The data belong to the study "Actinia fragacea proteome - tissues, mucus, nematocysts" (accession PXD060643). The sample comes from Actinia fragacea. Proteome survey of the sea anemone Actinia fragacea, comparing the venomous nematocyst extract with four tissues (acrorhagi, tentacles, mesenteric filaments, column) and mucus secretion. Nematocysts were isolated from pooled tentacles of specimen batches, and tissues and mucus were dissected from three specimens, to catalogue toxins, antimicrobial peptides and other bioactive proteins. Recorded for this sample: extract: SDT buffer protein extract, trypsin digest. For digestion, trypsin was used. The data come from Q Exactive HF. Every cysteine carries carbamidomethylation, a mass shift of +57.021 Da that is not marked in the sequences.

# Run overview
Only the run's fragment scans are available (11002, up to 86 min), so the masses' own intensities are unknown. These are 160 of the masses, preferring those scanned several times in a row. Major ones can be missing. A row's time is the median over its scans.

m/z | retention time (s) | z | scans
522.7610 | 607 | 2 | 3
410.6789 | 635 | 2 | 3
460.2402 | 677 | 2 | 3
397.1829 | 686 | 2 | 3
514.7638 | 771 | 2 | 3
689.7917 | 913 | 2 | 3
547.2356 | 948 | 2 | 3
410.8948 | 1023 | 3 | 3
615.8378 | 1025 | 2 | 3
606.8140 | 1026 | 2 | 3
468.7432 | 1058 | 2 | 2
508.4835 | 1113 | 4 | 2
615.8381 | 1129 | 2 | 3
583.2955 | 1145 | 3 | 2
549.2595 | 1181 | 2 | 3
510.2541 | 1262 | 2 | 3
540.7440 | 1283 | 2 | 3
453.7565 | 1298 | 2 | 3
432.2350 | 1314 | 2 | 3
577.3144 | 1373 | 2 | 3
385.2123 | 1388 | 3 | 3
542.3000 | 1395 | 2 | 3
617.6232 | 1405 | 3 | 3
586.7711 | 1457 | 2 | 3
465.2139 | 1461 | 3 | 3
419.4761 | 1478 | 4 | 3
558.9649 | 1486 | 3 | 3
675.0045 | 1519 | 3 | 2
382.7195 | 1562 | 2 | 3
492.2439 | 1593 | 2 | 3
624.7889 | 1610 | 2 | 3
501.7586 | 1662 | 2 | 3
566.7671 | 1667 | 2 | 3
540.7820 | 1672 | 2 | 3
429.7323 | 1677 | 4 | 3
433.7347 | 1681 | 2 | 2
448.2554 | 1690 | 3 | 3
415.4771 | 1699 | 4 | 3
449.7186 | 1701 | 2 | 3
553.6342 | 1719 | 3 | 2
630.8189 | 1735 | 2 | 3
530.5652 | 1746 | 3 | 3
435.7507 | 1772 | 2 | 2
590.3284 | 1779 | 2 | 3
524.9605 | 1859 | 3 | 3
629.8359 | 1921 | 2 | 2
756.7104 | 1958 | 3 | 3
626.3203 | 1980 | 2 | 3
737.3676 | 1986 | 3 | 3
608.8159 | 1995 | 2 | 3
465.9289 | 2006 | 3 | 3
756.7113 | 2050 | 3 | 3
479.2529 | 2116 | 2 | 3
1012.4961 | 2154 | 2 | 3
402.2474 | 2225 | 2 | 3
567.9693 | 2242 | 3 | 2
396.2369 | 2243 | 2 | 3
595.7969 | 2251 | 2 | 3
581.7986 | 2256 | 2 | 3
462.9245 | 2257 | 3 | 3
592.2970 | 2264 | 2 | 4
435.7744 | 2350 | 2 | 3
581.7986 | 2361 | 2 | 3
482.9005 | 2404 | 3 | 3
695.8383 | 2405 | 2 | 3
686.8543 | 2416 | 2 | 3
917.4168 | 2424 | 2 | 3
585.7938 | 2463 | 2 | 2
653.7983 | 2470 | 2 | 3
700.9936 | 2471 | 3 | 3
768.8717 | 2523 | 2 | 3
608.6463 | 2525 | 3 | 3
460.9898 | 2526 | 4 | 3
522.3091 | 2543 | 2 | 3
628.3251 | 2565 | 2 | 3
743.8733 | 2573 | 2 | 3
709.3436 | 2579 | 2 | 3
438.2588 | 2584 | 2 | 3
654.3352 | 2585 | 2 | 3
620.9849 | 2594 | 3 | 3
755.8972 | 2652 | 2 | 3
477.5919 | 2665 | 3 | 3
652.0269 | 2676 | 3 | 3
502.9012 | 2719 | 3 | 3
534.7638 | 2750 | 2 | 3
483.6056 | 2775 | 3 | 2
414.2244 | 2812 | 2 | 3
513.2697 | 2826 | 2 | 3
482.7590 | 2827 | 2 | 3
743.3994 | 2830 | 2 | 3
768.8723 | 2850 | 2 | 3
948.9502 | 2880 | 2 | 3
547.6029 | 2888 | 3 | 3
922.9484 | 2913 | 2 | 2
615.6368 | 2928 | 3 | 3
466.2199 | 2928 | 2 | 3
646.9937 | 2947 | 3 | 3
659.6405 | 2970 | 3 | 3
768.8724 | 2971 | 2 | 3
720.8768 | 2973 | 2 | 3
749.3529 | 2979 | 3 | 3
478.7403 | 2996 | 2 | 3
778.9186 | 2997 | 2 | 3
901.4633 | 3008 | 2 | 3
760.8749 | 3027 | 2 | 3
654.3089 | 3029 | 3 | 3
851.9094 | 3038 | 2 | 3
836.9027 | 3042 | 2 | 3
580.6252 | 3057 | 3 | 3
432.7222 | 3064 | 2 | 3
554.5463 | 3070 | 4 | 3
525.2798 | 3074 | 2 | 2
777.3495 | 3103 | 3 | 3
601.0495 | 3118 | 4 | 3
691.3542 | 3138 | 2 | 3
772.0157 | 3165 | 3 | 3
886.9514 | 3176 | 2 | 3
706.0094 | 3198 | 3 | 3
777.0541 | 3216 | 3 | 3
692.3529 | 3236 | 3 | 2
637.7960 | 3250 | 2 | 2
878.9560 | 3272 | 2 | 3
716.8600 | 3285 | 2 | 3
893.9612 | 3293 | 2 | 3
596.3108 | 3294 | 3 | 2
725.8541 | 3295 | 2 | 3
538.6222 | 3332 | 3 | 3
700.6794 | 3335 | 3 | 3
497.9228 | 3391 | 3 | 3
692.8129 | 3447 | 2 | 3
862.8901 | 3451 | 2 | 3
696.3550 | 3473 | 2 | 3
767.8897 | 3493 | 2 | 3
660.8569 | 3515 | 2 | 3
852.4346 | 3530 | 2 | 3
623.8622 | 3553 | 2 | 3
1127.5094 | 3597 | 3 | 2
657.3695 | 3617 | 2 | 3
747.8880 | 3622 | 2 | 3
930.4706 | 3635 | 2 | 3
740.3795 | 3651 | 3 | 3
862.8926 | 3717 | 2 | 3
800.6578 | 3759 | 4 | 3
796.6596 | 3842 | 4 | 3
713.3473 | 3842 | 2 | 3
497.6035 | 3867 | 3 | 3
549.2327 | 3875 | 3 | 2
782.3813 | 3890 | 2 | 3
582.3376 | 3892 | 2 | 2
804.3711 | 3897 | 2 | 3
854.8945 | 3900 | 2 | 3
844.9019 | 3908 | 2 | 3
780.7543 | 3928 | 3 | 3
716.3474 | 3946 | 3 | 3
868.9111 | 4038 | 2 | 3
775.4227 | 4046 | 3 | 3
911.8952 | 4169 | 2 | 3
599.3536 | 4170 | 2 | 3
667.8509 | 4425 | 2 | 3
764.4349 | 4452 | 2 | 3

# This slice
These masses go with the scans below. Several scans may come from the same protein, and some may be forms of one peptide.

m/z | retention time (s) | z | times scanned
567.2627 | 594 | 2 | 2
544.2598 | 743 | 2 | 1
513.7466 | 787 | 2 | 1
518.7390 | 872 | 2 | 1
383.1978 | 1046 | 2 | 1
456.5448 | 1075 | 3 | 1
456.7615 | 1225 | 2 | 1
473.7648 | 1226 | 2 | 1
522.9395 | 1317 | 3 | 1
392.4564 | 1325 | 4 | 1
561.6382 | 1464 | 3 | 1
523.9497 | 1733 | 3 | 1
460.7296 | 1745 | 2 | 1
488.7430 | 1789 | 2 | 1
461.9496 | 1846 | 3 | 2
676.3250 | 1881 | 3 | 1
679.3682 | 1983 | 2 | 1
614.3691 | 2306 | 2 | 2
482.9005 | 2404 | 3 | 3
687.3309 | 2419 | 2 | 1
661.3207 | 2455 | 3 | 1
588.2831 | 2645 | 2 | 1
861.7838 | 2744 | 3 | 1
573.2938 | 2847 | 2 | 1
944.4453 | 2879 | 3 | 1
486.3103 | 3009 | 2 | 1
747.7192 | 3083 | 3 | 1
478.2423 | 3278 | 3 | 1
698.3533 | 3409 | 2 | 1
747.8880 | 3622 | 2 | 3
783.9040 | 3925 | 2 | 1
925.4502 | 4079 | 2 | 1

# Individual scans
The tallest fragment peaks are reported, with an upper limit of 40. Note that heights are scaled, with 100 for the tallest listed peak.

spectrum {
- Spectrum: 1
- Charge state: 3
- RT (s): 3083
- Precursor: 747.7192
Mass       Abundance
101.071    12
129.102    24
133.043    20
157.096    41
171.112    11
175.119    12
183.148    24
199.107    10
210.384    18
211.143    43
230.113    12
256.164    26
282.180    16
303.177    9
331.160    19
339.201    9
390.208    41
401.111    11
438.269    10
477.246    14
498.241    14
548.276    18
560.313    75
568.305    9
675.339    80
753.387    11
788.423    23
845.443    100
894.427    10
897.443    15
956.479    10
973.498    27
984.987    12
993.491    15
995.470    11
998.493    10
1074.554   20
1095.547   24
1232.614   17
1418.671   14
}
Peptide matches: {"GVVPLAGTQGEGTTQGLDGLSQR": "almost certain"}
From: Fructose-bisphosphate aldolase (LOC116288771, A0A6P8H7K2, Actinia tenebrosa)
Ions assigned:
y1: 175.119
y2: 303.177
y3: 390.208
y5: 560.313
y6: 675.339
y7: 788.423
y8: 845.443
y9: 973.498
y10: 1074.554
y12: 1232.614
y14: 1418.671
y20²⁺: 993.491
b2: 157.096
b3: 256.164
y9-NH3: 956.479
y20-NH3²⁺: 984.987
a2: 129.102
GL internal: 171.112
PL-CO internal: 183.148
PL internal: 211.143
TQ internal: 230.113
PLA internal: 282.180
TTQ internal: 331.160
PLAG internal: 339.201
PLAGTQ internal: 568.305
imm. Q: 101.071

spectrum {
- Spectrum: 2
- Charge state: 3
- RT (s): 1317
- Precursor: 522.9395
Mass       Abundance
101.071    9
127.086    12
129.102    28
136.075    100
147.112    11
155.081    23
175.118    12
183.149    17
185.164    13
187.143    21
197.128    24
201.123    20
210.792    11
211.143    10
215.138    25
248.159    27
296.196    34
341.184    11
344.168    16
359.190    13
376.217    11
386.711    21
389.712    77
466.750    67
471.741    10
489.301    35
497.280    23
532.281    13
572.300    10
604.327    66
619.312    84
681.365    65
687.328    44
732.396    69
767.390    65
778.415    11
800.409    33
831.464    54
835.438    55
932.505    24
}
Peptide matches: {"KKAEDDLYDLQTK": "almost certain"}
From: Major antigen-like (LOC116302485, A0A6P8ILG1, Actinia tenebrosa)
Ions assigned:
y1: 147.112
y2: 248.159
y3: 376.217
y4: 489.301
y5: 604.327
y6: 767.390
b2²⁺: 129.102
b5: 572.300
b6: 687.328
b6²⁺: 344.168
b7: 800.409
y3-NH3: 359.190
imm. Q: 101.071
imm. Y: 136.075

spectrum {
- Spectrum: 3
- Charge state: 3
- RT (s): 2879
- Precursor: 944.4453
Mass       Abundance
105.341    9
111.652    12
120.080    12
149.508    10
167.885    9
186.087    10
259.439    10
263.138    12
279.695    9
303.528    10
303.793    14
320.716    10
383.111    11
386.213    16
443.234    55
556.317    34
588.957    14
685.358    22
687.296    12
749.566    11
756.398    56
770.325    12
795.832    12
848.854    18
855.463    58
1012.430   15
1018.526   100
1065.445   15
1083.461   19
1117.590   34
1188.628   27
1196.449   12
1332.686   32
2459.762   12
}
Peptide matches: {"EGFTEPHDVASNSQGSAVYVAEIGPNR": "highly likely"}
From: Peptidyl-glycine alpha-amidating monooxygenase B-like isoform X1 (LOC116290559, A0A6P8HEP5, Actinia tenebrosa)
Ions assigned:
y3: 386.213
y4: 443.234
y5: 556.317
y6: 685.358
y7: 756.398
y8: 855.463
y9: 1018.526
y10: 1117.590
y11: 1188.628
y13: 1332.686
b9: 1012.430
b10: 1083.461
b17-H2O²⁺: 848.854
QG internal: 186.087
VY internal: 263.138
imm. F: 120.080

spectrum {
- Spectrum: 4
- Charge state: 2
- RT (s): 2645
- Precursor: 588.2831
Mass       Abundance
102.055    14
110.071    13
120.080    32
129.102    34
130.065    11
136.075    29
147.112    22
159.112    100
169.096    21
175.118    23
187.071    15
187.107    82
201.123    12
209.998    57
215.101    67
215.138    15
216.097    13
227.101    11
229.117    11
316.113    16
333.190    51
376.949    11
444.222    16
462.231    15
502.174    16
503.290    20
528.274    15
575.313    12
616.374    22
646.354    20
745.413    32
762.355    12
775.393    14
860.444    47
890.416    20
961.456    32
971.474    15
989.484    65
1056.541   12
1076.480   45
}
Peptide matches: {"VDADEALEWK": "almost certain"}
From: Major antigen-like (LOC116302485, A0A6P8ILG1, Actinia tenebrosa)
Ions assigned:
y1: 147.112
y2: 333.190
y3: 462.231
y4: 575.313
y5: 646.354
y6: 775.393
y7: 890.416
y8: 961.456
y9: 1076.480
b2: 215.101
y1-H2O: 129.102
y3-H2O: 444.222
a2: 187.107
ADE internal: 316.113
imm. E: 102.055

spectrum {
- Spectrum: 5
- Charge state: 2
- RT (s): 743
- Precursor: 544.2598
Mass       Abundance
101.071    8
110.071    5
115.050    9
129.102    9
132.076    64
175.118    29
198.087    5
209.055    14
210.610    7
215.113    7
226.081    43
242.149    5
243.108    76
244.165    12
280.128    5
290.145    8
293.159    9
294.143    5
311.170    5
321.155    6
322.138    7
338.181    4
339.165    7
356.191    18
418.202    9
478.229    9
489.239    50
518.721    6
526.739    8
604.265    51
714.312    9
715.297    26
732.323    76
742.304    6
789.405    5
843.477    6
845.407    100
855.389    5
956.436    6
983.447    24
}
Peptide matches: {"NQLQDAQDR": "almost certain"}
From: Major antigen-like (LOC116302485, A0A6P8ILG1, Actinia tenebrosa)
Ions assigned:
y1: 175.118
y2: 290.145
y3: 418.202
y4: 489.239
y5: 604.265
y6: 732.323
y7: 845.407
b2: 243.108
b3: 356.191
y6-H2O: 714.312
y6-NH3: 715.297
y8-NH3: 956.436
y8-H2O²⁺: 478.229
b2-NH3: 226.081
b3-H2O: 338.181
b3-NH3: 339.165
a2: 215.113
QL internal: 242.149
imm. Q: 101.071

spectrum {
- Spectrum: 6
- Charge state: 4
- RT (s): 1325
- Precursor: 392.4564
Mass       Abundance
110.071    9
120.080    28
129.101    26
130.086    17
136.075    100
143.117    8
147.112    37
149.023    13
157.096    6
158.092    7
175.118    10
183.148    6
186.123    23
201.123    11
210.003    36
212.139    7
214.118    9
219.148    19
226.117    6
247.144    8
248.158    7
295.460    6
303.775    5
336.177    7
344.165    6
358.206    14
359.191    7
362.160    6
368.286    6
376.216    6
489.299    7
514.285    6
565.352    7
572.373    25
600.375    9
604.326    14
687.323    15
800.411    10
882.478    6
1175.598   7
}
Same neutral mass as scan 2, in a different charge state and at about the same time. The peaks in common include scan 2's b6, b6²⁺, b7, y1, y2, y3, y4 and y5.
Peptide matches: {"KKAEDDLYDLQTK": "almost certain"}
From: Major antigen-like (LOC116302485, A0A6P8ILG1, Actinia tenebrosa)
Ions assigned:
y1: 147.112
y2: 248.158
y3: 376.216
y4: 489.299
y5: 604.326
b2²⁺: 129.101
b6: 687.323
b6²⁺: 344.165
b7: 800.411
y1-NH3: 130.086
y3-H2O: 358.206
y3-NH3: 359.191
imm. Y: 136.075

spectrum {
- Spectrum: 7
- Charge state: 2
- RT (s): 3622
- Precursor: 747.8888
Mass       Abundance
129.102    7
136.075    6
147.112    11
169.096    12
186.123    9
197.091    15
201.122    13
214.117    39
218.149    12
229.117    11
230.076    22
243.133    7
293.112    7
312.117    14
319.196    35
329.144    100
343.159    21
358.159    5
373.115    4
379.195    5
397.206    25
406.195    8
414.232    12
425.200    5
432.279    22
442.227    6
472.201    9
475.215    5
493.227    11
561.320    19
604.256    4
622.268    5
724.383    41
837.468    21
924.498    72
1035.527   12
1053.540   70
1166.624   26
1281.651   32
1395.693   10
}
Peptide matches: {"VNDLESLYEITAK": "almost certain"}
From: Major antigen-like (LOC116302485, A0A6P8ILG1, Actinia tenebrosa)
Ions assigned:
y1: 147.112
y2: 218.149
y3: 319.196
y4: 432.279
y5: 561.320
y6: 724.383
y7: 837.468
y8: 924.498
y9: 1053.540
y10: 1166.624
y11: 1281.651
y12: 1395.693
b2: 214.117
b3: 329.144
b4: 442.227
y1-H2O: 129.102
y2-NH3: 201.122
y9-H2O: 1035.527
b2-NH3: 197.091
b3-NH3: 312.117
b4-NH3: 425.200
a2: 186.123
a4: 414.232
DL internal: 229.117
ND internal: 230.076
LE internal: 243.133
YE internal: 293.112
NDL internal: 343.159
DLE internal: 358.159
LYE internal: 406.195
NDLE internal: 472.201
ESLY internal: 493.227
imm. Y: 136.075

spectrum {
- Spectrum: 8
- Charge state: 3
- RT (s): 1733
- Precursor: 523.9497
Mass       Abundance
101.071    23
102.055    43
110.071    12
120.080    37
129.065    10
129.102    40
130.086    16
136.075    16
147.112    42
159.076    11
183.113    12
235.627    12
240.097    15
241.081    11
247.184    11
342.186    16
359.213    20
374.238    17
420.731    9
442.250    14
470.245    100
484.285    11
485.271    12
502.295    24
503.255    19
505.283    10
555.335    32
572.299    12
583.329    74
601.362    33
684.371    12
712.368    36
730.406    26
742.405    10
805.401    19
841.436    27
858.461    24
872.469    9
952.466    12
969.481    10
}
Peptide matches: {"RNAQLEQEVQNLK": "almost certain"}
From: Major antigen-like (LOC116302485, A0A6P8ILG1, Actinia tenebrosa)
Ions assigned:
y1: 147.112
y3: 374.238
y4: 502.295
y5: 601.362
y6: 730.406
y7: 858.461
b3: 342.186
b4: 470.245
b4²⁺: 235.627
b5: 583.329
b6: 712.368
y1-H2O: 129.102
y1-NH3: 130.086
y4-H2O: 484.285
y4-NH3: 485.271
y7-NH3: 841.436
y7-H2O²⁺: 420.731
a4: 442.250
a5: 555.335
a6: 684.371
imm. Q: 101.071
imm. E: 102.055

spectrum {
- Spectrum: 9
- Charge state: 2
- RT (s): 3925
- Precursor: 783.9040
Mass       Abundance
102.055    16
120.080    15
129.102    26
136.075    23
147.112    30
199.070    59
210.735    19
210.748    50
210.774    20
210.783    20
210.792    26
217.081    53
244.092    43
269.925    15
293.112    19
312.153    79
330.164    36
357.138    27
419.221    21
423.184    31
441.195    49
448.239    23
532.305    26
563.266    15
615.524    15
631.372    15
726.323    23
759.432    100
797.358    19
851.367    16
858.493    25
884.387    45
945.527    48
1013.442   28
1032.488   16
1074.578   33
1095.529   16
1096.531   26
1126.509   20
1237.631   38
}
Peptide matches: {"DTLYESVGAVLQGSK": "almost certain"}
From: Ribosomal protein (LOC116298102, A0A6P8IAQ9, Actinia tenebrosa)
Ions assigned:
y1: 147.112
y4: 419.221
y5: 532.305
y6: 631.372
y8: 759.432
y9: 858.493
y10: 945.527
y11: 1074.578
y12: 1237.631
b2: 217.081
b3: 330.164
y1-H2O: 129.102
b2-H2O: 199.070
b3-H2O: 312.153
YE internal: 293.112
imm. E: 102.055
imm. Y: 136.075

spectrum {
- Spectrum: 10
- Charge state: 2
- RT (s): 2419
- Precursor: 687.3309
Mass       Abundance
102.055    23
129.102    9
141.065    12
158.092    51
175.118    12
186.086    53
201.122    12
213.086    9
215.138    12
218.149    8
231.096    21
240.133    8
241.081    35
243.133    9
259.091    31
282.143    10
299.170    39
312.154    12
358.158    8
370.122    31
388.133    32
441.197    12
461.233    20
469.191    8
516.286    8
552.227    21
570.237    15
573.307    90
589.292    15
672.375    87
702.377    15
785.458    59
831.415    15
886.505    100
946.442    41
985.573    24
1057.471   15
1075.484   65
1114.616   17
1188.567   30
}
Peptide matches: {"NALEDELQNEAK": "almost certain"}
From: Major antigen-like (LOC116302485, A0A6P8ILG1, Actinia tenebrosa)
Ions assigned:
y2: 218.149
y4: 461.233
y5: 589.292
y6: 702.377
y7: 831.415
y8: 946.442
y9: 1075.484
y10: 1188.567
b2: 186.086
b3: 299.170
y1-H2O: 129.102
y2-NH3: 201.122
y9-H2O: 1057.471
b3-NH3: 282.143
a2: 158.092
LED internal: 358.158
imm. E: 102.055

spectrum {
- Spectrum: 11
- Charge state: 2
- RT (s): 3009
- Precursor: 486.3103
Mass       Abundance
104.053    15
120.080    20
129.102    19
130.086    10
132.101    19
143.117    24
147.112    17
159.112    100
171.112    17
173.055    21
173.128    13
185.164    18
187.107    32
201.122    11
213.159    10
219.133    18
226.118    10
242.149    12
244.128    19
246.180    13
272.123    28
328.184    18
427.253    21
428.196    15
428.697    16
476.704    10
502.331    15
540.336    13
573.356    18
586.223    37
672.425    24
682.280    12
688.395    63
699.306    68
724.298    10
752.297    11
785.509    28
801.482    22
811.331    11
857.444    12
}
Peptide matches: {"SVIVDVLVK": "almost certain"}
From: Adhesion G protein-coupled receptor B2-like isoform X1 (LOC116303512, A0A6P8IPX3, Actinia tenebrosa)
Ions assigned:
y1: 147.112
y2: 246.180
y5: 573.356
y6: 672.425
y7: 785.509
b2: 187.107
y1-H2O: 129.102
y1-NH3: 130.086
a2: 159.112
IVD internal: 328.184
VIVD internal: 427.253

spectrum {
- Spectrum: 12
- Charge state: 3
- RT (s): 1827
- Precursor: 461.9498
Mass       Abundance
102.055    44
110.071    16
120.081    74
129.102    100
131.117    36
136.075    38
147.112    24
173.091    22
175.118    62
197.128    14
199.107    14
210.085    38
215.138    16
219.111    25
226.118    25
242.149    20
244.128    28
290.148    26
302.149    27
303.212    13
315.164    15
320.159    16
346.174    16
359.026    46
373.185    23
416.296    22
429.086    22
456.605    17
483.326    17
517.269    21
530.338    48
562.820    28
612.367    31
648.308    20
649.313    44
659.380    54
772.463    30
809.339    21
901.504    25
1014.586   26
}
Peptide matches: {"KLQLEIENLKR": "almost certain"}
From: Major antigen-like (LOC116302485, A0A6P8ILG1, Actinia tenebrosa)
Ions assigned:
y1: 175.118
y2: 303.212
y3: 416.296
y4: 530.338
y5: 659.380
y6: 772.463
y7: 901.504
y8: 1014.586
b4: 483.326
b5: 612.367
y9-H2O²⁺: 562.820
imm. E: 102.055

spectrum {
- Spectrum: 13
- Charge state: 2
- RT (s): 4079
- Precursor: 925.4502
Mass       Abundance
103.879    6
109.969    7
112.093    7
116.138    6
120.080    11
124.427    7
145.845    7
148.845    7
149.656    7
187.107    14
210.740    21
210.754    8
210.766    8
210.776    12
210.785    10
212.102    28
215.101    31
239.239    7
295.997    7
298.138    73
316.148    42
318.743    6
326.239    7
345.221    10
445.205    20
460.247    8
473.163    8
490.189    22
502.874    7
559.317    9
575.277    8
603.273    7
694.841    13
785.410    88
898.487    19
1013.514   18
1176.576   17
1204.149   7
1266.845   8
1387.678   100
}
Peptide matches: {"DVTFPNYDIPEVDAVR": "almost certain"}
From: Adhesion G protein-coupled receptor B2-like isoform X1 (LOC116303512, A0A6P8IPX3, Actinia tenebrosa)
Ions assigned:
y3: 345.221
y4: 460.247
y5: 559.317
y7: 785.410
y8: 898.487
y9: 1013.514
y10: 1176.576
y12: 1387.678
b2: 215.101
b3: 316.148
b3-H2O: 298.138
b4-H2O: 445.205
a2: 187.107
PN internal: 212.102
PNYD internal: 490.189
PNYDI internal: 603.273
imm. F: 120.080

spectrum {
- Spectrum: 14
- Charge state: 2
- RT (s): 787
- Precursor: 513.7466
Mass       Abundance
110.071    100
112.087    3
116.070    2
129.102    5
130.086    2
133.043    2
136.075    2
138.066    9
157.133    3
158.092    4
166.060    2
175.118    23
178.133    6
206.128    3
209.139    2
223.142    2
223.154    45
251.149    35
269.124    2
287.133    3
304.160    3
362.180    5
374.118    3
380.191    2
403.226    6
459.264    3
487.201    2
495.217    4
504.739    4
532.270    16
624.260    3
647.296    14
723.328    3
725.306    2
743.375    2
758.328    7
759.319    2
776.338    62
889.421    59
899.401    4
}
Peptide matches: {"HLEDEVER": "almost certain"}
From: Major antigen-like (LOC116302485, A0A6P8ILG1, Actinia tenebrosa)
Ions assigned:
y1: 175.118
y2: 304.160
y3: 403.226
y4: 532.270
y5: 647.296
y6: 776.338
y7: 889.421
b2: 251.149
b3: 380.191
b4: 495.217
b5: 624.260
b6: 723.328
y1-NH3: 158.092
y2-NH3: 287.133
y6-H2O: 758.328
y6-NH3: 759.319
b3-H2O: 362.180
a2: 223.154
parent-H2O²⁺: 504.739
EDE internal: 374.118
LEDE internal: 487.201
imm. H: 110.071
imm. R-NH3: 112.087

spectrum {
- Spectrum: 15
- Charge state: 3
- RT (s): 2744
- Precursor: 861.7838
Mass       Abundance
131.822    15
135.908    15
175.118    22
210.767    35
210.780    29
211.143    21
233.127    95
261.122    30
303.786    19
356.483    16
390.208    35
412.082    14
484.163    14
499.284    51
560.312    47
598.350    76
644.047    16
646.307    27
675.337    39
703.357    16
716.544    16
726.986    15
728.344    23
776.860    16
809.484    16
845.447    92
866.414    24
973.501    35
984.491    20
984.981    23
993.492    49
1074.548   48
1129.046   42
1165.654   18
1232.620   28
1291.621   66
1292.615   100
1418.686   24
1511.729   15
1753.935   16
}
Compared with scan 1, the neutral mass is about 342.19 Da heavier. The peaks in common include scan 1's y5, y6, y8, y9, y10, y12, y14 and y20²⁺. Moved by the same mass: that scan's b2 to 499.284 (b5 here), b3 to 598.350 (b6 here).
Peptide matches: {"VDKGVVPLAGTQGEGTTQGLDGLSQR": "highly likely"}
From: Fructose-bisphosphate aldolase (LOC116288771, A0A6P8H7K2, Actinia tenebrosa)
Ions assigned:
y1: 175.118
y3: 390.208
y5: 560.312
y6: 675.337
y8: 845.447
y9: 973.501
y10: 1074.548
y12: 1232.620
y14: 1418.686
y20²⁺: 993.492
b5: 499.284
b6: 598.350
b12: 1165.654
y20-H2O²⁺: 984.491
y20-NH3²⁺: 984.981
PL internal: 211.143

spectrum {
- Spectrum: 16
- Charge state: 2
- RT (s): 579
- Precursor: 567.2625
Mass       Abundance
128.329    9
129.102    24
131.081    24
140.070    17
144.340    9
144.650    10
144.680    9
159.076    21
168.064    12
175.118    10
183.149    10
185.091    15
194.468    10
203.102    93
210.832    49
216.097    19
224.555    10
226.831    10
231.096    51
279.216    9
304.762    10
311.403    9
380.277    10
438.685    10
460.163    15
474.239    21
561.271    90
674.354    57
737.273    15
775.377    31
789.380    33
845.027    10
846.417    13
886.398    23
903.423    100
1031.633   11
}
Peptide matches: {"TENDLSNANR": "almost certain"}
From: Major antigen-like (LOC116302485, A0A6P8ILG1, Actinia tenebrosa)
Ions assigned:
y1: 175.118
y4: 474.239
y5: 561.271
y6: 674.354
y7: 789.380
y8: 903.423
b2: 231.096
b4: 460.163
y8-NH3: 886.398
a2: 203.102

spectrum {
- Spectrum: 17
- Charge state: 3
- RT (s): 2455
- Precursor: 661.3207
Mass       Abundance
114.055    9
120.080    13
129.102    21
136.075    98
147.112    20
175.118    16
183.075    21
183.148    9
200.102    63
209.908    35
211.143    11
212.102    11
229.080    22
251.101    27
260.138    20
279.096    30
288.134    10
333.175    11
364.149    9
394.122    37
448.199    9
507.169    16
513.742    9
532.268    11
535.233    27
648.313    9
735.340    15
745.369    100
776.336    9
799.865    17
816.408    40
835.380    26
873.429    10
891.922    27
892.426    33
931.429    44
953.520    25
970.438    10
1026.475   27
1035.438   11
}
Against scan 14, this peptide measures about 955.46 Da heavier. Shared peaks include scan 14's y1, y4 and y6.
Peptide matches: {"AQIAEDEAKHLEDEVER": "almost certain"}
From: Major antigen-like (LOC116302485, A0A6P8ILG1, Actinia tenebrosa)
Ions assigned:
y1: 175.118
y4: 532.268
y6: 776.336
y8: 1026.475
y8²⁺: 513.742
y12²⁺: 735.340
y13²⁺: 799.865
y14²⁺: 835.380
y15²⁺: 891.922
b2: 200.102
b2-NH3: 183.075
y15²⁺+i: 892.426

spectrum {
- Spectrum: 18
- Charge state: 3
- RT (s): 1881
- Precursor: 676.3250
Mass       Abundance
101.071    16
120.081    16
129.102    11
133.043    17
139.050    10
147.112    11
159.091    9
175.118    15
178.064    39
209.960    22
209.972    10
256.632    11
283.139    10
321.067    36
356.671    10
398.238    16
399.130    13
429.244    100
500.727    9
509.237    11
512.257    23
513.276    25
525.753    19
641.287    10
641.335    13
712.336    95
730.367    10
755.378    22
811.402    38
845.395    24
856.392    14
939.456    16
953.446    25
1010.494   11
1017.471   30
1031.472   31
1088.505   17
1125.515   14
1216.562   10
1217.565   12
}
Peptide matches: {"RDLQQNFDAQVAEHAER": "almost certain"}
From: Major antigen-like (LOC116302485, A0A6P8ILG1, Actinia tenebrosa)
Ions assigned:
y1: 175.118
y4: 512.257
y4²⁺: 256.632
y6: 712.336
y6²⁺: 356.671
y7: 811.402
y8: 939.456
y9: 1010.494
y10: 1125.515
b4: 513.276
b5: 641.335
b6: 755.378
b8: 1017.471
b8²⁺: 509.237
b9: 1088.505
b10: 1216.562
b8-NH3²⁺: 500.727
imm. Q: 101.071
imm. F: 120.081
b10+i: 1217.565

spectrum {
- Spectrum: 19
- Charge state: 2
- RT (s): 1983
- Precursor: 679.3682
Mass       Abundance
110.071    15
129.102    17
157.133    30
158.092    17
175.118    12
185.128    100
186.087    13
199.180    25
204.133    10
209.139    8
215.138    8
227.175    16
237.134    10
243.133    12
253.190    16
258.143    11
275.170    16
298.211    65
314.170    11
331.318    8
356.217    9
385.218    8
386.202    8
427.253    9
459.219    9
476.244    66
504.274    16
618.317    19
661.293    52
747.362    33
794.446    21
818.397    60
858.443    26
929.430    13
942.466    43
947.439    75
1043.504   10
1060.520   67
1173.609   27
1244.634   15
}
Peptide matches: {"IAILEAENTQQK": "almost certain"}
From: Major antigen-like (LOC116302485, A0A6P8ILG1, Actinia tenebrosa)
Ions assigned:
y2: 275.170
y4: 504.274
y5: 618.317
y6: 747.362
y7: 818.397
y8: 947.439
y9: 1060.520
y10: 1173.609
y11: 1244.634
b2: 185.128
b3: 298.211
y1-H2O: 129.102
y2-NH3: 258.143
y3-H2O: 385.218
y3-NH3: 386.202
y8-H2O: 929.430
y9-NH3: 1043.504
a2: 157.133
IL-CO internal: 199.180
LE-CO internal: 215.138
IL internal: 227.175
LE internal: 243.133
LEA internal: 314.170
ILE internal: 356.217
AILE internal: 427.253

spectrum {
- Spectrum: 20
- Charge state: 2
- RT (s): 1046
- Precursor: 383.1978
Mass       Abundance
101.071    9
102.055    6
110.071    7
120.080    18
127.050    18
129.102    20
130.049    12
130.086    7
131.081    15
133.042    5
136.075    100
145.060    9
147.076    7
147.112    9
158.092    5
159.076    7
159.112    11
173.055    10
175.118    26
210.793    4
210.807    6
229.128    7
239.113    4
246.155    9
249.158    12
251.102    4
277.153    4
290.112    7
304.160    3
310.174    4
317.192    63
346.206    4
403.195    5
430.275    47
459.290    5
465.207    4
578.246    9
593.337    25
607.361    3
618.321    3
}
Peptide matches: {"GDYLAAR": "almost certain"}
From: Peptidyl-glycine alpha-amidating monooxygenase B-like isoform X1 (LOC116290559, A0A6P8HEP5, Actinia tenebrosa)
Ions assigned:
y1: 175.118
y2: 246.155
y3: 317.192
y4: 430.275
y5: 593.337
b2: 173.055
y1-NH3: 158.092
y2-NH3: 229.128
a2: 145.060
YL-CO internal: 249.158
YL internal: 277.153
imm. Y: 136.075

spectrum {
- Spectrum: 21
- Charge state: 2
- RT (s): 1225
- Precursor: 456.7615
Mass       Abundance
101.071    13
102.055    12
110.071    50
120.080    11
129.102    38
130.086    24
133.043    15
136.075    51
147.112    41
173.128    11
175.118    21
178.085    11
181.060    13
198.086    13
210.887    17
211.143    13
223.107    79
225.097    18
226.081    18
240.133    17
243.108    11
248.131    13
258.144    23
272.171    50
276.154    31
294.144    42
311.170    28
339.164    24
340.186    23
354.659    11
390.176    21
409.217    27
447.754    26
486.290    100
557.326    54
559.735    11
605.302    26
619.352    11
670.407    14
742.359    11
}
Peptide matches: {"QNIAPLEK": "almost certain"}
From: Major antigen-like (LOC116302485, A0A6P8ILG1, Actinia tenebrosa)
Ions assigned:
y1: 147.112
y2: 276.154
y4: 486.290
y5: 557.326
y6: 670.407
b2: 243.108
y1-H2O: 129.102
y1-NH3: 130.086
y2-H2O: 258.144
b2-H2O: 225.097
b2-NH3: 226.081
b3-NH3: 339.164
b4-H2O: 409.217
b6-H2O: 619.352
a1: 101.071
parent-H2O²⁺: 447.754
PL internal: 211.143
PLE internal: 340.186
imm. E: 102.055

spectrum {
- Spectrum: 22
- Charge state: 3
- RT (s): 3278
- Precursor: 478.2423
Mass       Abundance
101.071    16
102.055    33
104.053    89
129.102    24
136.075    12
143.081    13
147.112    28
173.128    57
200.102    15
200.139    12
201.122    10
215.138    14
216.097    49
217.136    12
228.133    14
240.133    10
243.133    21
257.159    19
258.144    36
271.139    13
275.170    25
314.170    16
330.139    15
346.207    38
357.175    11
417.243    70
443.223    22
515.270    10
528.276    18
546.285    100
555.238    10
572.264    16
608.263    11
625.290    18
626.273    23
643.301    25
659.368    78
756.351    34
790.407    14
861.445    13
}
Peptide matches: {"NTNLEAMLEAAQK": "almost certain"}
From: Major antigen-like (LOC116302485, A0A6P8ILG1, Actinia tenebrosa)
Ions assigned:
y1: 147.112
y2: 275.170
y3: 346.207
y4: 417.243
y5: 546.285
y6: 659.368
y7: 790.407
y8: 861.445
b2: 216.097
b3: 330.139
b4: 443.223
b5: 572.264
b6: 643.301
y1-H2O: 129.102
y2-H2O: 257.159
y2-NH3: 258.144
y5-H2O: 528.276
b5-NH3: 555.238
b6-H2O: 625.290
b6-NH3: 626.273
AA internal: 143.081
AQ internal: 200.102
NL-CO internal: 200.139
LE-CO internal: 215.138
NL internal: 228.133
LE internal: 243.133
AAQ internal: 271.139
LEA internal: 314.170
NLE internal: 357.175
imm. Q: 101.071
imm. E: 102.055
imm. M: 104.053

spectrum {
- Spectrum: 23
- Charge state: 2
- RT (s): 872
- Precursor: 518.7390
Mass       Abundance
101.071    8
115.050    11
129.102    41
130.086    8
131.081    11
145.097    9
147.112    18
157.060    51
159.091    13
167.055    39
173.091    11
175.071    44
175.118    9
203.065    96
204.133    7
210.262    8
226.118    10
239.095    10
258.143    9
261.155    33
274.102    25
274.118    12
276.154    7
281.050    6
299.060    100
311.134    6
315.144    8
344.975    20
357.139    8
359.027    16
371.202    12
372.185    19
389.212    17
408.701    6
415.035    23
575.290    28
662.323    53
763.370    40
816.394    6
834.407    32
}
Peptide matches: {"SDATSWQNK": "almost certain"}
From: Major antigen-like (LOC116302485, A0A6P8ILG1, Actinia tenebrosa)
Ions assigned:
y1: 147.112
y2: 261.155
y3: 389.212
y4: 575.290
y5: 662.323
y6: 763.370
y7: 834.407
b2: 203.065
b3: 274.102
y1-H2O: 129.102
y1-NH3: 130.086
y3-H2O: 371.202
y3-NH3: 372.185
y7-H2O: 816.394
y7-H2O²⁺: 408.701
b4-H2O: 357.139
a2: 175.071
AT-CO internal: 145.097
AT internal: 173.091
SW internal: 274.118
WQ internal: 315.144
imm. Q: 101.071
imm. W: 159.091

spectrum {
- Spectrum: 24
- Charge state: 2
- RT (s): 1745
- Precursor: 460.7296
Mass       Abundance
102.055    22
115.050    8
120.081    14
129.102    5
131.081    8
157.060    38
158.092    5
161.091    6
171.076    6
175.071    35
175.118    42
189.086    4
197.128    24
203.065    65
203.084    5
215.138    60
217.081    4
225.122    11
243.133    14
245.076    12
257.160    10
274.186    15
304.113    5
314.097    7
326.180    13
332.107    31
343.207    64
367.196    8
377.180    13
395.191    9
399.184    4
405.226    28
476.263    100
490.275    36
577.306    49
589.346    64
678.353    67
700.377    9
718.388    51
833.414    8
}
Peptide matches: {"SDELAMVR": "almost certain"}
From: Major antigen-like (LOC116302485, A0A6P8ILG1, Actinia tenebrosa)
Ions assigned:
y1: 175.118
y2: 274.186
y3: 405.226
y4: 476.263
y5: 589.346
y6: 718.388
y7: 833.414
b2: 203.065
b3: 332.107
y1-NH3: 158.092
y2-NH3: 257.160
y6-H2O: 700.377
b3-H2O: 314.097
a2: 175.071
a3: 304.113
AM internal: 203.084
EL-CO internal: 215.138
DE-CO internal: 217.081
EL-H2O internal: 225.122
EL internal: 243.133
DE internal: 245.076
imm. E: 102.055

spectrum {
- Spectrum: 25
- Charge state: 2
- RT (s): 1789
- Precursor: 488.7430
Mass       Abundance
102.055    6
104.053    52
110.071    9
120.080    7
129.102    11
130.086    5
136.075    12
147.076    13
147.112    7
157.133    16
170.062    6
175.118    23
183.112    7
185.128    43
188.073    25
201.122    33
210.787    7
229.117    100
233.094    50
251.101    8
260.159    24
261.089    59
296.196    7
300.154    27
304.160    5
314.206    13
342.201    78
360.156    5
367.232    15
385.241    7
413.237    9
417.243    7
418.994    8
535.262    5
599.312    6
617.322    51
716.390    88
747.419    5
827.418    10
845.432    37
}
Peptide matches: {"MEVEALER": "highly likely"}
From: Major antigen-like (LOC116302485, A0A6P8ILG1, Actinia tenebrosa)
Ions assigned:
y1: 175.118
y2: 304.160
y3: 417.243
y5: 617.322
y6: 716.390
y7: 845.432
b2: 261.089
b3: 360.156
y5-H2O: 599.312
y7-H2O: 827.418
a2: 233.094
AL-CO internal: 157.133
AL internal: 185.128
EV-CO internal: 201.122
EV internal: 229.117
VEA internal: 300.154
VEAL internal: 413.237
imm. E: 102.055
imm. M: 104.053

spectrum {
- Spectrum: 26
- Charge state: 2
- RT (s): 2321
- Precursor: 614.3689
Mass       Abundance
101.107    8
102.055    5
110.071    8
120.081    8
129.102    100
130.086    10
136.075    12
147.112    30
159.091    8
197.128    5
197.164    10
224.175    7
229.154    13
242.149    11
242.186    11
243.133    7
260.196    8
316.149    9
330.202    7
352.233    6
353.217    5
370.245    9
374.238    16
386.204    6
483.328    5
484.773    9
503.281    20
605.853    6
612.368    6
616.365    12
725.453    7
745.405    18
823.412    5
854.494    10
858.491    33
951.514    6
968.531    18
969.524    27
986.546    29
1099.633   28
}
Compared with scan 12, the neutral mass is about 156.10 Da lighter. The peaks in common include that scan's b4 and b5. Moved by the same mass: scan 12's y2 to 147.112 (y1 here), y3 to 260.196 (y2 here), y4 to 374.238 (y3 here), y5 to 503.281 (y4 here), y6 to 616.365 (y5 here).
Peptide matches: {"KLQLEIENLK": "almost certain"}
From: Major antigen-like (LOC116302485, A0A6P8ILG1, Actinia tenebrosa)
Ions assigned:
y1: 147.112
y2: 260.196
y3: 374.238
y4: 503.281
y5: 616.365
y6: 745.405
y7: 858.491
y8: 986.546
y9: 1099.633
b2: 242.186
b3: 370.245
b4: 483.328
b5: 612.368
b6: 725.453
b7: 854.494
b8: 968.531
b8²⁺: 484.773
y1-H2O: 129.102
y1-NH3: 130.086
y8-NH3: 969.524
b2-H2O: 224.175
b3-H2O: 352.233
b3-NH3: 353.217
b8-NH3: 951.514
a1: 101.107
parent-NH3²⁺: 605.853
LQ internal: 242.149
LE internal: 243.133
imm. E: 102.055

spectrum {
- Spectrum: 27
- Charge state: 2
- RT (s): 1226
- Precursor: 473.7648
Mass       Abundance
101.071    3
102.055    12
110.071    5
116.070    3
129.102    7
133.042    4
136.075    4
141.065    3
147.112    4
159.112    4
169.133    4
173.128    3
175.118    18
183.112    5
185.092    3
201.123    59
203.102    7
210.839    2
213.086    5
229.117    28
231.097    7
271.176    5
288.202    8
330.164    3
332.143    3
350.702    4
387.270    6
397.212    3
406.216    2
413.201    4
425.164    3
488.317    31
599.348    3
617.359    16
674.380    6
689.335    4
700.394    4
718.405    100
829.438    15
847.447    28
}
Peptide matches: {"VETETVIR": "almost certain"}
From: Major antigen-like (LOC116302485, A0A6P8ILG1, Actinia tenebrosa)
Ions assigned:
y1: 175.118
y2: 288.202
y3: 387.270
y4: 488.317
y5: 617.359
y6: 718.405
y7: 847.447
b2: 229.117
b3: 330.164
y2-NH3: 271.176
y5-H2O: 599.348
y6-H2O: 700.394
y6-H2O²⁺: 350.702
y7-H2O: 829.438
a2: 201.123
ET-CO internal: 203.102
ET-H2O internal: 213.086
ET internal: 231.097
TET internal: 332.143
imm. E: 102.055

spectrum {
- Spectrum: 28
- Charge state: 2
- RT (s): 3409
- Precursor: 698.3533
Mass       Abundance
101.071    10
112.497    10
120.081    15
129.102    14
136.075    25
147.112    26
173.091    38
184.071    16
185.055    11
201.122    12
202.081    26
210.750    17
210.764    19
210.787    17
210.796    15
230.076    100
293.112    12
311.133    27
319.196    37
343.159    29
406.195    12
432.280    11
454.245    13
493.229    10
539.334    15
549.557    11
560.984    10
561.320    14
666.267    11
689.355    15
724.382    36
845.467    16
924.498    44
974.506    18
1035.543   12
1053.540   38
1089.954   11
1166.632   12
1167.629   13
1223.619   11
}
Against scan 7, this peptide measures about 99.07 Da lighter. Shared peaks include that scan's y1, y3, y4, y5, y6, y8, y9 and y10. Moved by the same mass: scan 7's b3 to 230.076 (b2 here), b4 to 343.159 (b3 here).
Peptide matches: {"NDLESLYEITAK": "almost certain"}
From: Major antigen-like (LOC116302485, A0A6P8ILG1, Actinia tenebrosa)
Ions assigned:
y1: 147.112
y3: 319.196
y4: 432.280
y5: 561.320
y6: 724.382
y8: 924.498
y9: 1053.540
y10: 1166.632
b2: 230.076
b3: 343.159
y1-H2O: 129.102
y2-NH3: 201.122
y8-NH3²⁺: 454.245
a2: 202.081
TA internal: 173.091
YE internal: 293.112
LYE internal: 406.195
ESLY internal: 493.229
imm. Y: 136.075
y10+i: 1167.629

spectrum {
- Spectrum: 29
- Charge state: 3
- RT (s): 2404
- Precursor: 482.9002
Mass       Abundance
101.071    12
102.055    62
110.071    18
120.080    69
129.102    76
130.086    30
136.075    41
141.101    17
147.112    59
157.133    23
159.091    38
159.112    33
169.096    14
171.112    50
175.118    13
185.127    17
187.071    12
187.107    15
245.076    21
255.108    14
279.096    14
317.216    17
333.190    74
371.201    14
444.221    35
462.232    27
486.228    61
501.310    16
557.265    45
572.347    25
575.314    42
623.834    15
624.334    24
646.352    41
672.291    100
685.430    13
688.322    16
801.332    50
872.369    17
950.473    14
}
Relative to scan 4, the neutral mass is about 271.13 Da heavier. The peaks in common include that scan's y1, y2, y3, y4 and y5. Moved by the same mass: scan 4's b2 to 486.228 (b4 here).
Peptide matches: {"DRVDADEALEWK": "almost certain"}
From: Major antigen-like (LOC116302485, A0A6P8ILG1, Actinia tenebrosa)
Ions assigned:
y1: 147.112
y2: 333.190
y3: 462.232
y4: 575.314
y5: 646.352
b3: 371.201
b4: 486.228
b5: 557.265
b6: 672.291
b7: 801.332
b8: 872.369
y1-H2O: 129.102
y1-NH3: 130.086
y3-H2O: 444.221
b2-NH3: 255.108
AL-CO internal: 157.133
AL internal: 185.127
DA internal: 187.071
DE internal: 245.076
imm. E: 102.055
imm. W: 159.091

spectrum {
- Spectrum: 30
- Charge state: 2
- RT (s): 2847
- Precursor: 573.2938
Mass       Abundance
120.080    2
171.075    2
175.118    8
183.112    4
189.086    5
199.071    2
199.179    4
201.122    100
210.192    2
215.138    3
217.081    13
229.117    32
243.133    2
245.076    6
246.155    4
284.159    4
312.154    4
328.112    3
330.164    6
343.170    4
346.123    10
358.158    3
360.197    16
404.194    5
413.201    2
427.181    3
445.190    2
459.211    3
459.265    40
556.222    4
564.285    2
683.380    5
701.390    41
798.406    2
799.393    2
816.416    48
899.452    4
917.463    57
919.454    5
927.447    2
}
Peptide matches: {"DLTDEIVNAR": "almost certain"}
From: Major antigen-like (LOC116302485, A0A6P8ILG1, Actinia tenebrosa)
Ions assigned:
y1: 175.118
y2: 246.155
y3: 360.197
y4: 459.265
y6: 701.390
y7: 816.416
y8: 917.463
b2: 229.117
b3: 330.164
b4: 445.190
y3-NH3: 343.170
y6-H2O: 683.380
y7-H2O: 798.406
y7-NH3: 799.393
y8-H2O: 899.452
b3-H2O: 312.154
b4-H2O: 427.181
b5-H2O: 556.222
a2: 201.122
parent-H2O²⁺: 564.285
TD-CO internal: 189.086
TD-H2O internal: 199.071
LT internal: 215.138
TD internal: 217.081
EI internal: 243.133
DE internal: 245.076
TDE-H2O internal: 328.112
TDE internal: 346.123
DEI internal: 358.158

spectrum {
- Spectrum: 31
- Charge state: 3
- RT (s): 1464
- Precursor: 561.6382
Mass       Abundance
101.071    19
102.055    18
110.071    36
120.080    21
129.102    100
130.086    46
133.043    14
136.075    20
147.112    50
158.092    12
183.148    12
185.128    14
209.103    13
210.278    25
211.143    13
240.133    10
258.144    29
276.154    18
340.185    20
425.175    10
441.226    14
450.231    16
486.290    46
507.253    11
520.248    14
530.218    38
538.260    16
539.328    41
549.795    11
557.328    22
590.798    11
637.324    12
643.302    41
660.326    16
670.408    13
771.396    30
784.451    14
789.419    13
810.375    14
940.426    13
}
Compared with scan 21, this peptide measures about 770.38 Da heavier. Recurring here: that scan's y1, y2, y4, y5 and y6.
Peptide matches: {"ERDELKQNIAPLEK": "almost certain"}
From: Major antigen-like (LOC116302485, A0A6P8ILG1, Actinia tenebrosa)
Ions assigned:
y1: 147.112
y2: 276.154
y4: 486.290
y5: 557.328
y6: 670.408
y7: 784.451
b4: 530.218
b5: 643.302
b6: 771.396
b7²⁺: 450.231
b8²⁺: 507.253
y1-H2O: 129.102
y1-NH3: 130.086
y2-H2O: 258.144
b7-H2O²⁺: 441.226
b10-NH3²⁺: 590.798
a1: 102.055
PL-CO internal: 183.148
IA internal: 185.128
PL internal: 211.143
PLE internal: 340.185
imm. Q: 101.071

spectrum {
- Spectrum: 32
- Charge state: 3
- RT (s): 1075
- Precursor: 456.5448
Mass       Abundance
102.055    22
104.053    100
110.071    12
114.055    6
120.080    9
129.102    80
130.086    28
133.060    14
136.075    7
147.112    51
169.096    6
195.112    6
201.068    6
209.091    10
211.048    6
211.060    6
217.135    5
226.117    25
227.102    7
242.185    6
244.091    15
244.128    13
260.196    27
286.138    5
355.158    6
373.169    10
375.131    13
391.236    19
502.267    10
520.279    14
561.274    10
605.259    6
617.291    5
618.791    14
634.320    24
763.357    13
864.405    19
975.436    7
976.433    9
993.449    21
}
Peptide matches: {"MDKETENEMLK": "almost certain"}
From: Major antigen-like (LOC116302485, A0A6P8ILG1, Actinia tenebrosa)
Ions assigned:
y1: 147.112
y2: 260.196
y3: 391.236
y4: 520.279
y5: 634.320
y6: 763.357
y7: 864.405
y8: 993.449
y9²⁺: 561.274
y10²⁺: 618.791
b5: 605.259
y1-H2O: 129.102
y1-NH3: 130.086
y2-H2O: 242.185
y4-H2O: 502.267
y5-NH3: 617.291
y8-H2O: 975.436
y8-NH3: 976.433
EN internal: 244.091
DK internal: 244.128
DKE-H2O internal: 355.158
DKE internal: 373.169
NEM internal: 375.131
imm. E: 102.055
imm. M: 104.053

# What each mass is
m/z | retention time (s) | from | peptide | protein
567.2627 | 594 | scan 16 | TENDLSNANR | Major antigen-like (A0A6P8ILG1)
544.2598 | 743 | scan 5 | NQLQDAQDR | Major antigen-like (A0A6P8ILG1)
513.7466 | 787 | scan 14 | HLEDEVER | Major antigen-like (A0A6P8ILG1)
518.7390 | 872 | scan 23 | SDATSWQNK | Major antigen-like (A0A6P8ILG1)
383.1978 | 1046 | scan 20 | GDYLAAR | Peptidyl-glycine alpha-amidating monooxygenase B-like isoform X1 (A0A6P8HEP5)
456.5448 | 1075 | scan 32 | MDKETENEMLK | Major antigen-like (A0A6P8ILG1)
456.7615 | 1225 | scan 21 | QNIAPLEK | Major antigen-like (A0A6P8ILG1)
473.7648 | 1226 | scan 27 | VETETVIR | Major antigen-like (A0A6P8ILG1)
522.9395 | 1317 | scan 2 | KKAEDDLYDLQTK | Major antigen-like (A0A6P8ILG1)
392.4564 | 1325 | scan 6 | KKAEDDLYDLQTK | Major antigen-like (A0A6P8ILG1)
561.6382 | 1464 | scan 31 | ERDELKQNIAPLEK | Major antigen-like (A0A6P8ILG1)
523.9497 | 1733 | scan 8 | RNAQLEQEVQNLK | Major antigen-like (A0A6P8ILG1)
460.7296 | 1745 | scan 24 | SDELAMVR | Major antigen-like (A0A6P8ILG1)
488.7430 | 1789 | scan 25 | MEVEALER | Major antigen-like (A0A6P8ILG1)
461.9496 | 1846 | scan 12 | KLQLEIENLKR | Major antigen-like (A0A6P8ILG1)
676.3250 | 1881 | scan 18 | RDLQQNFDAQVAEHAER | Major antigen-like (A0A6P8ILG1)
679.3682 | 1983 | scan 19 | IAILEAENTQQK | Major antigen-like (A0A6P8ILG1)
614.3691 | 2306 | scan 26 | KLQLEIENLK | Major antigen-like (A0A6P8ILG1)
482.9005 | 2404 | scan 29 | DRVDADEALEWK | Major antigen-like (A0A6P8ILG1)
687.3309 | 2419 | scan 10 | NALEDELQNEAK | Major antigen-like (A0A6P8ILG1)
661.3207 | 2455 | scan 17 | AQIAEDEAKHLEDEVER | Major antigen-like (A0A6P8ILG1)
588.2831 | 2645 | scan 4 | VDADEALEWK | Major antigen-like (A0A6P8ILG1)
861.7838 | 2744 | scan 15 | VDKGVVPLAGTQGEGTTQGLDGLSQR | Fructose-bisphosphate aldolase (A0A6P8H7K2)
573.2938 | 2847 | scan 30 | DLTDEIVNAR | Major antigen-like (A0A6P8ILG1)
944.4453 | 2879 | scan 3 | EGFTEPHDVASNSQGSAVYVAEIGPNR | Peptidyl-glycine alpha-amidating monooxygenase B-like isoform X1 (A0A6P8HEP5)
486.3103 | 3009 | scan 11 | SVIVDVLVK | Adhesion G protein-coupled receptor B2-like isoform X1 (A0A6P8IPX3)
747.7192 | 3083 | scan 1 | GVVPLAGTQGEGTTQGLDGLSQR | Fructose-bisphosphate aldolase (A0A6P8H7K2)
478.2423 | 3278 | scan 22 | NTNLEAMLEAAQK | Major antigen-like (A0A6P8ILG1)
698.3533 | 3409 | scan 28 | NDLESLYEITAK | Major antigen-like (A0A6P8ILG1)
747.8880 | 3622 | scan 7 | VNDLESLYEITAK | Major antigen-like (A0A6P8ILG1)
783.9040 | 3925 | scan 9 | DTLYESVGAVLQGSK | Ribosomal protein (A0A6P8IAQ9)
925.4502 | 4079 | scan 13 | DVTFPNYDIPEVDAVR | Adhesion G protein-coupled receptor B2-like isoform X1 (A0A6P8IPX3)

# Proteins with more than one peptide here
- Scans 1 and 15: 2 peptides of Fructose-bisphosphate aldolase (LOC116288771, A0A6P8H7K2, Actinia tenebrosa). These scans cover residues 106-131 of its 359 residues.
- Scans 2, 4, 5, 6, 7, 8, 10, 12, 14, 16, 17, 18, 19, 21, 22, 23, 24, 25, 26, 27, 28, 29, 30, 31 and 32: 24 peptides of Major antigen-like (LOC116302485, A0A6P8ILG1, Actinia tenebrosa). These scans cover residues 89-99, 119-126, 130-140, 460-486, 516-528, 628-644, 937-949, 985-996, 1333-1341, 1361-1368, 2083-2092, 2122-2133, 2135-2147, 2166-2175, 2235-2246, 2277-2293, 2384-2391 and 2424-2432 of its 2835 residues.
- Scans 3 and 20: 2 peptides of Peptidyl-glycine alpha-amidating monooxygenase B-like isoform X1 (LOC116290559, A0A6P8HEP5, Actinia tenebrosa). These scans cover residues 281-287 and 663-689 of its 696 residues.
- Scans 11 and 13: 2 peptides of Adhesion G protein-coupled receptor B2-like isoform X1 (LOC116303512, A0A6P8IPX3, Actinia tenebrosa). These scans cover residues 520-528 and 771-786 of its 1620 residues.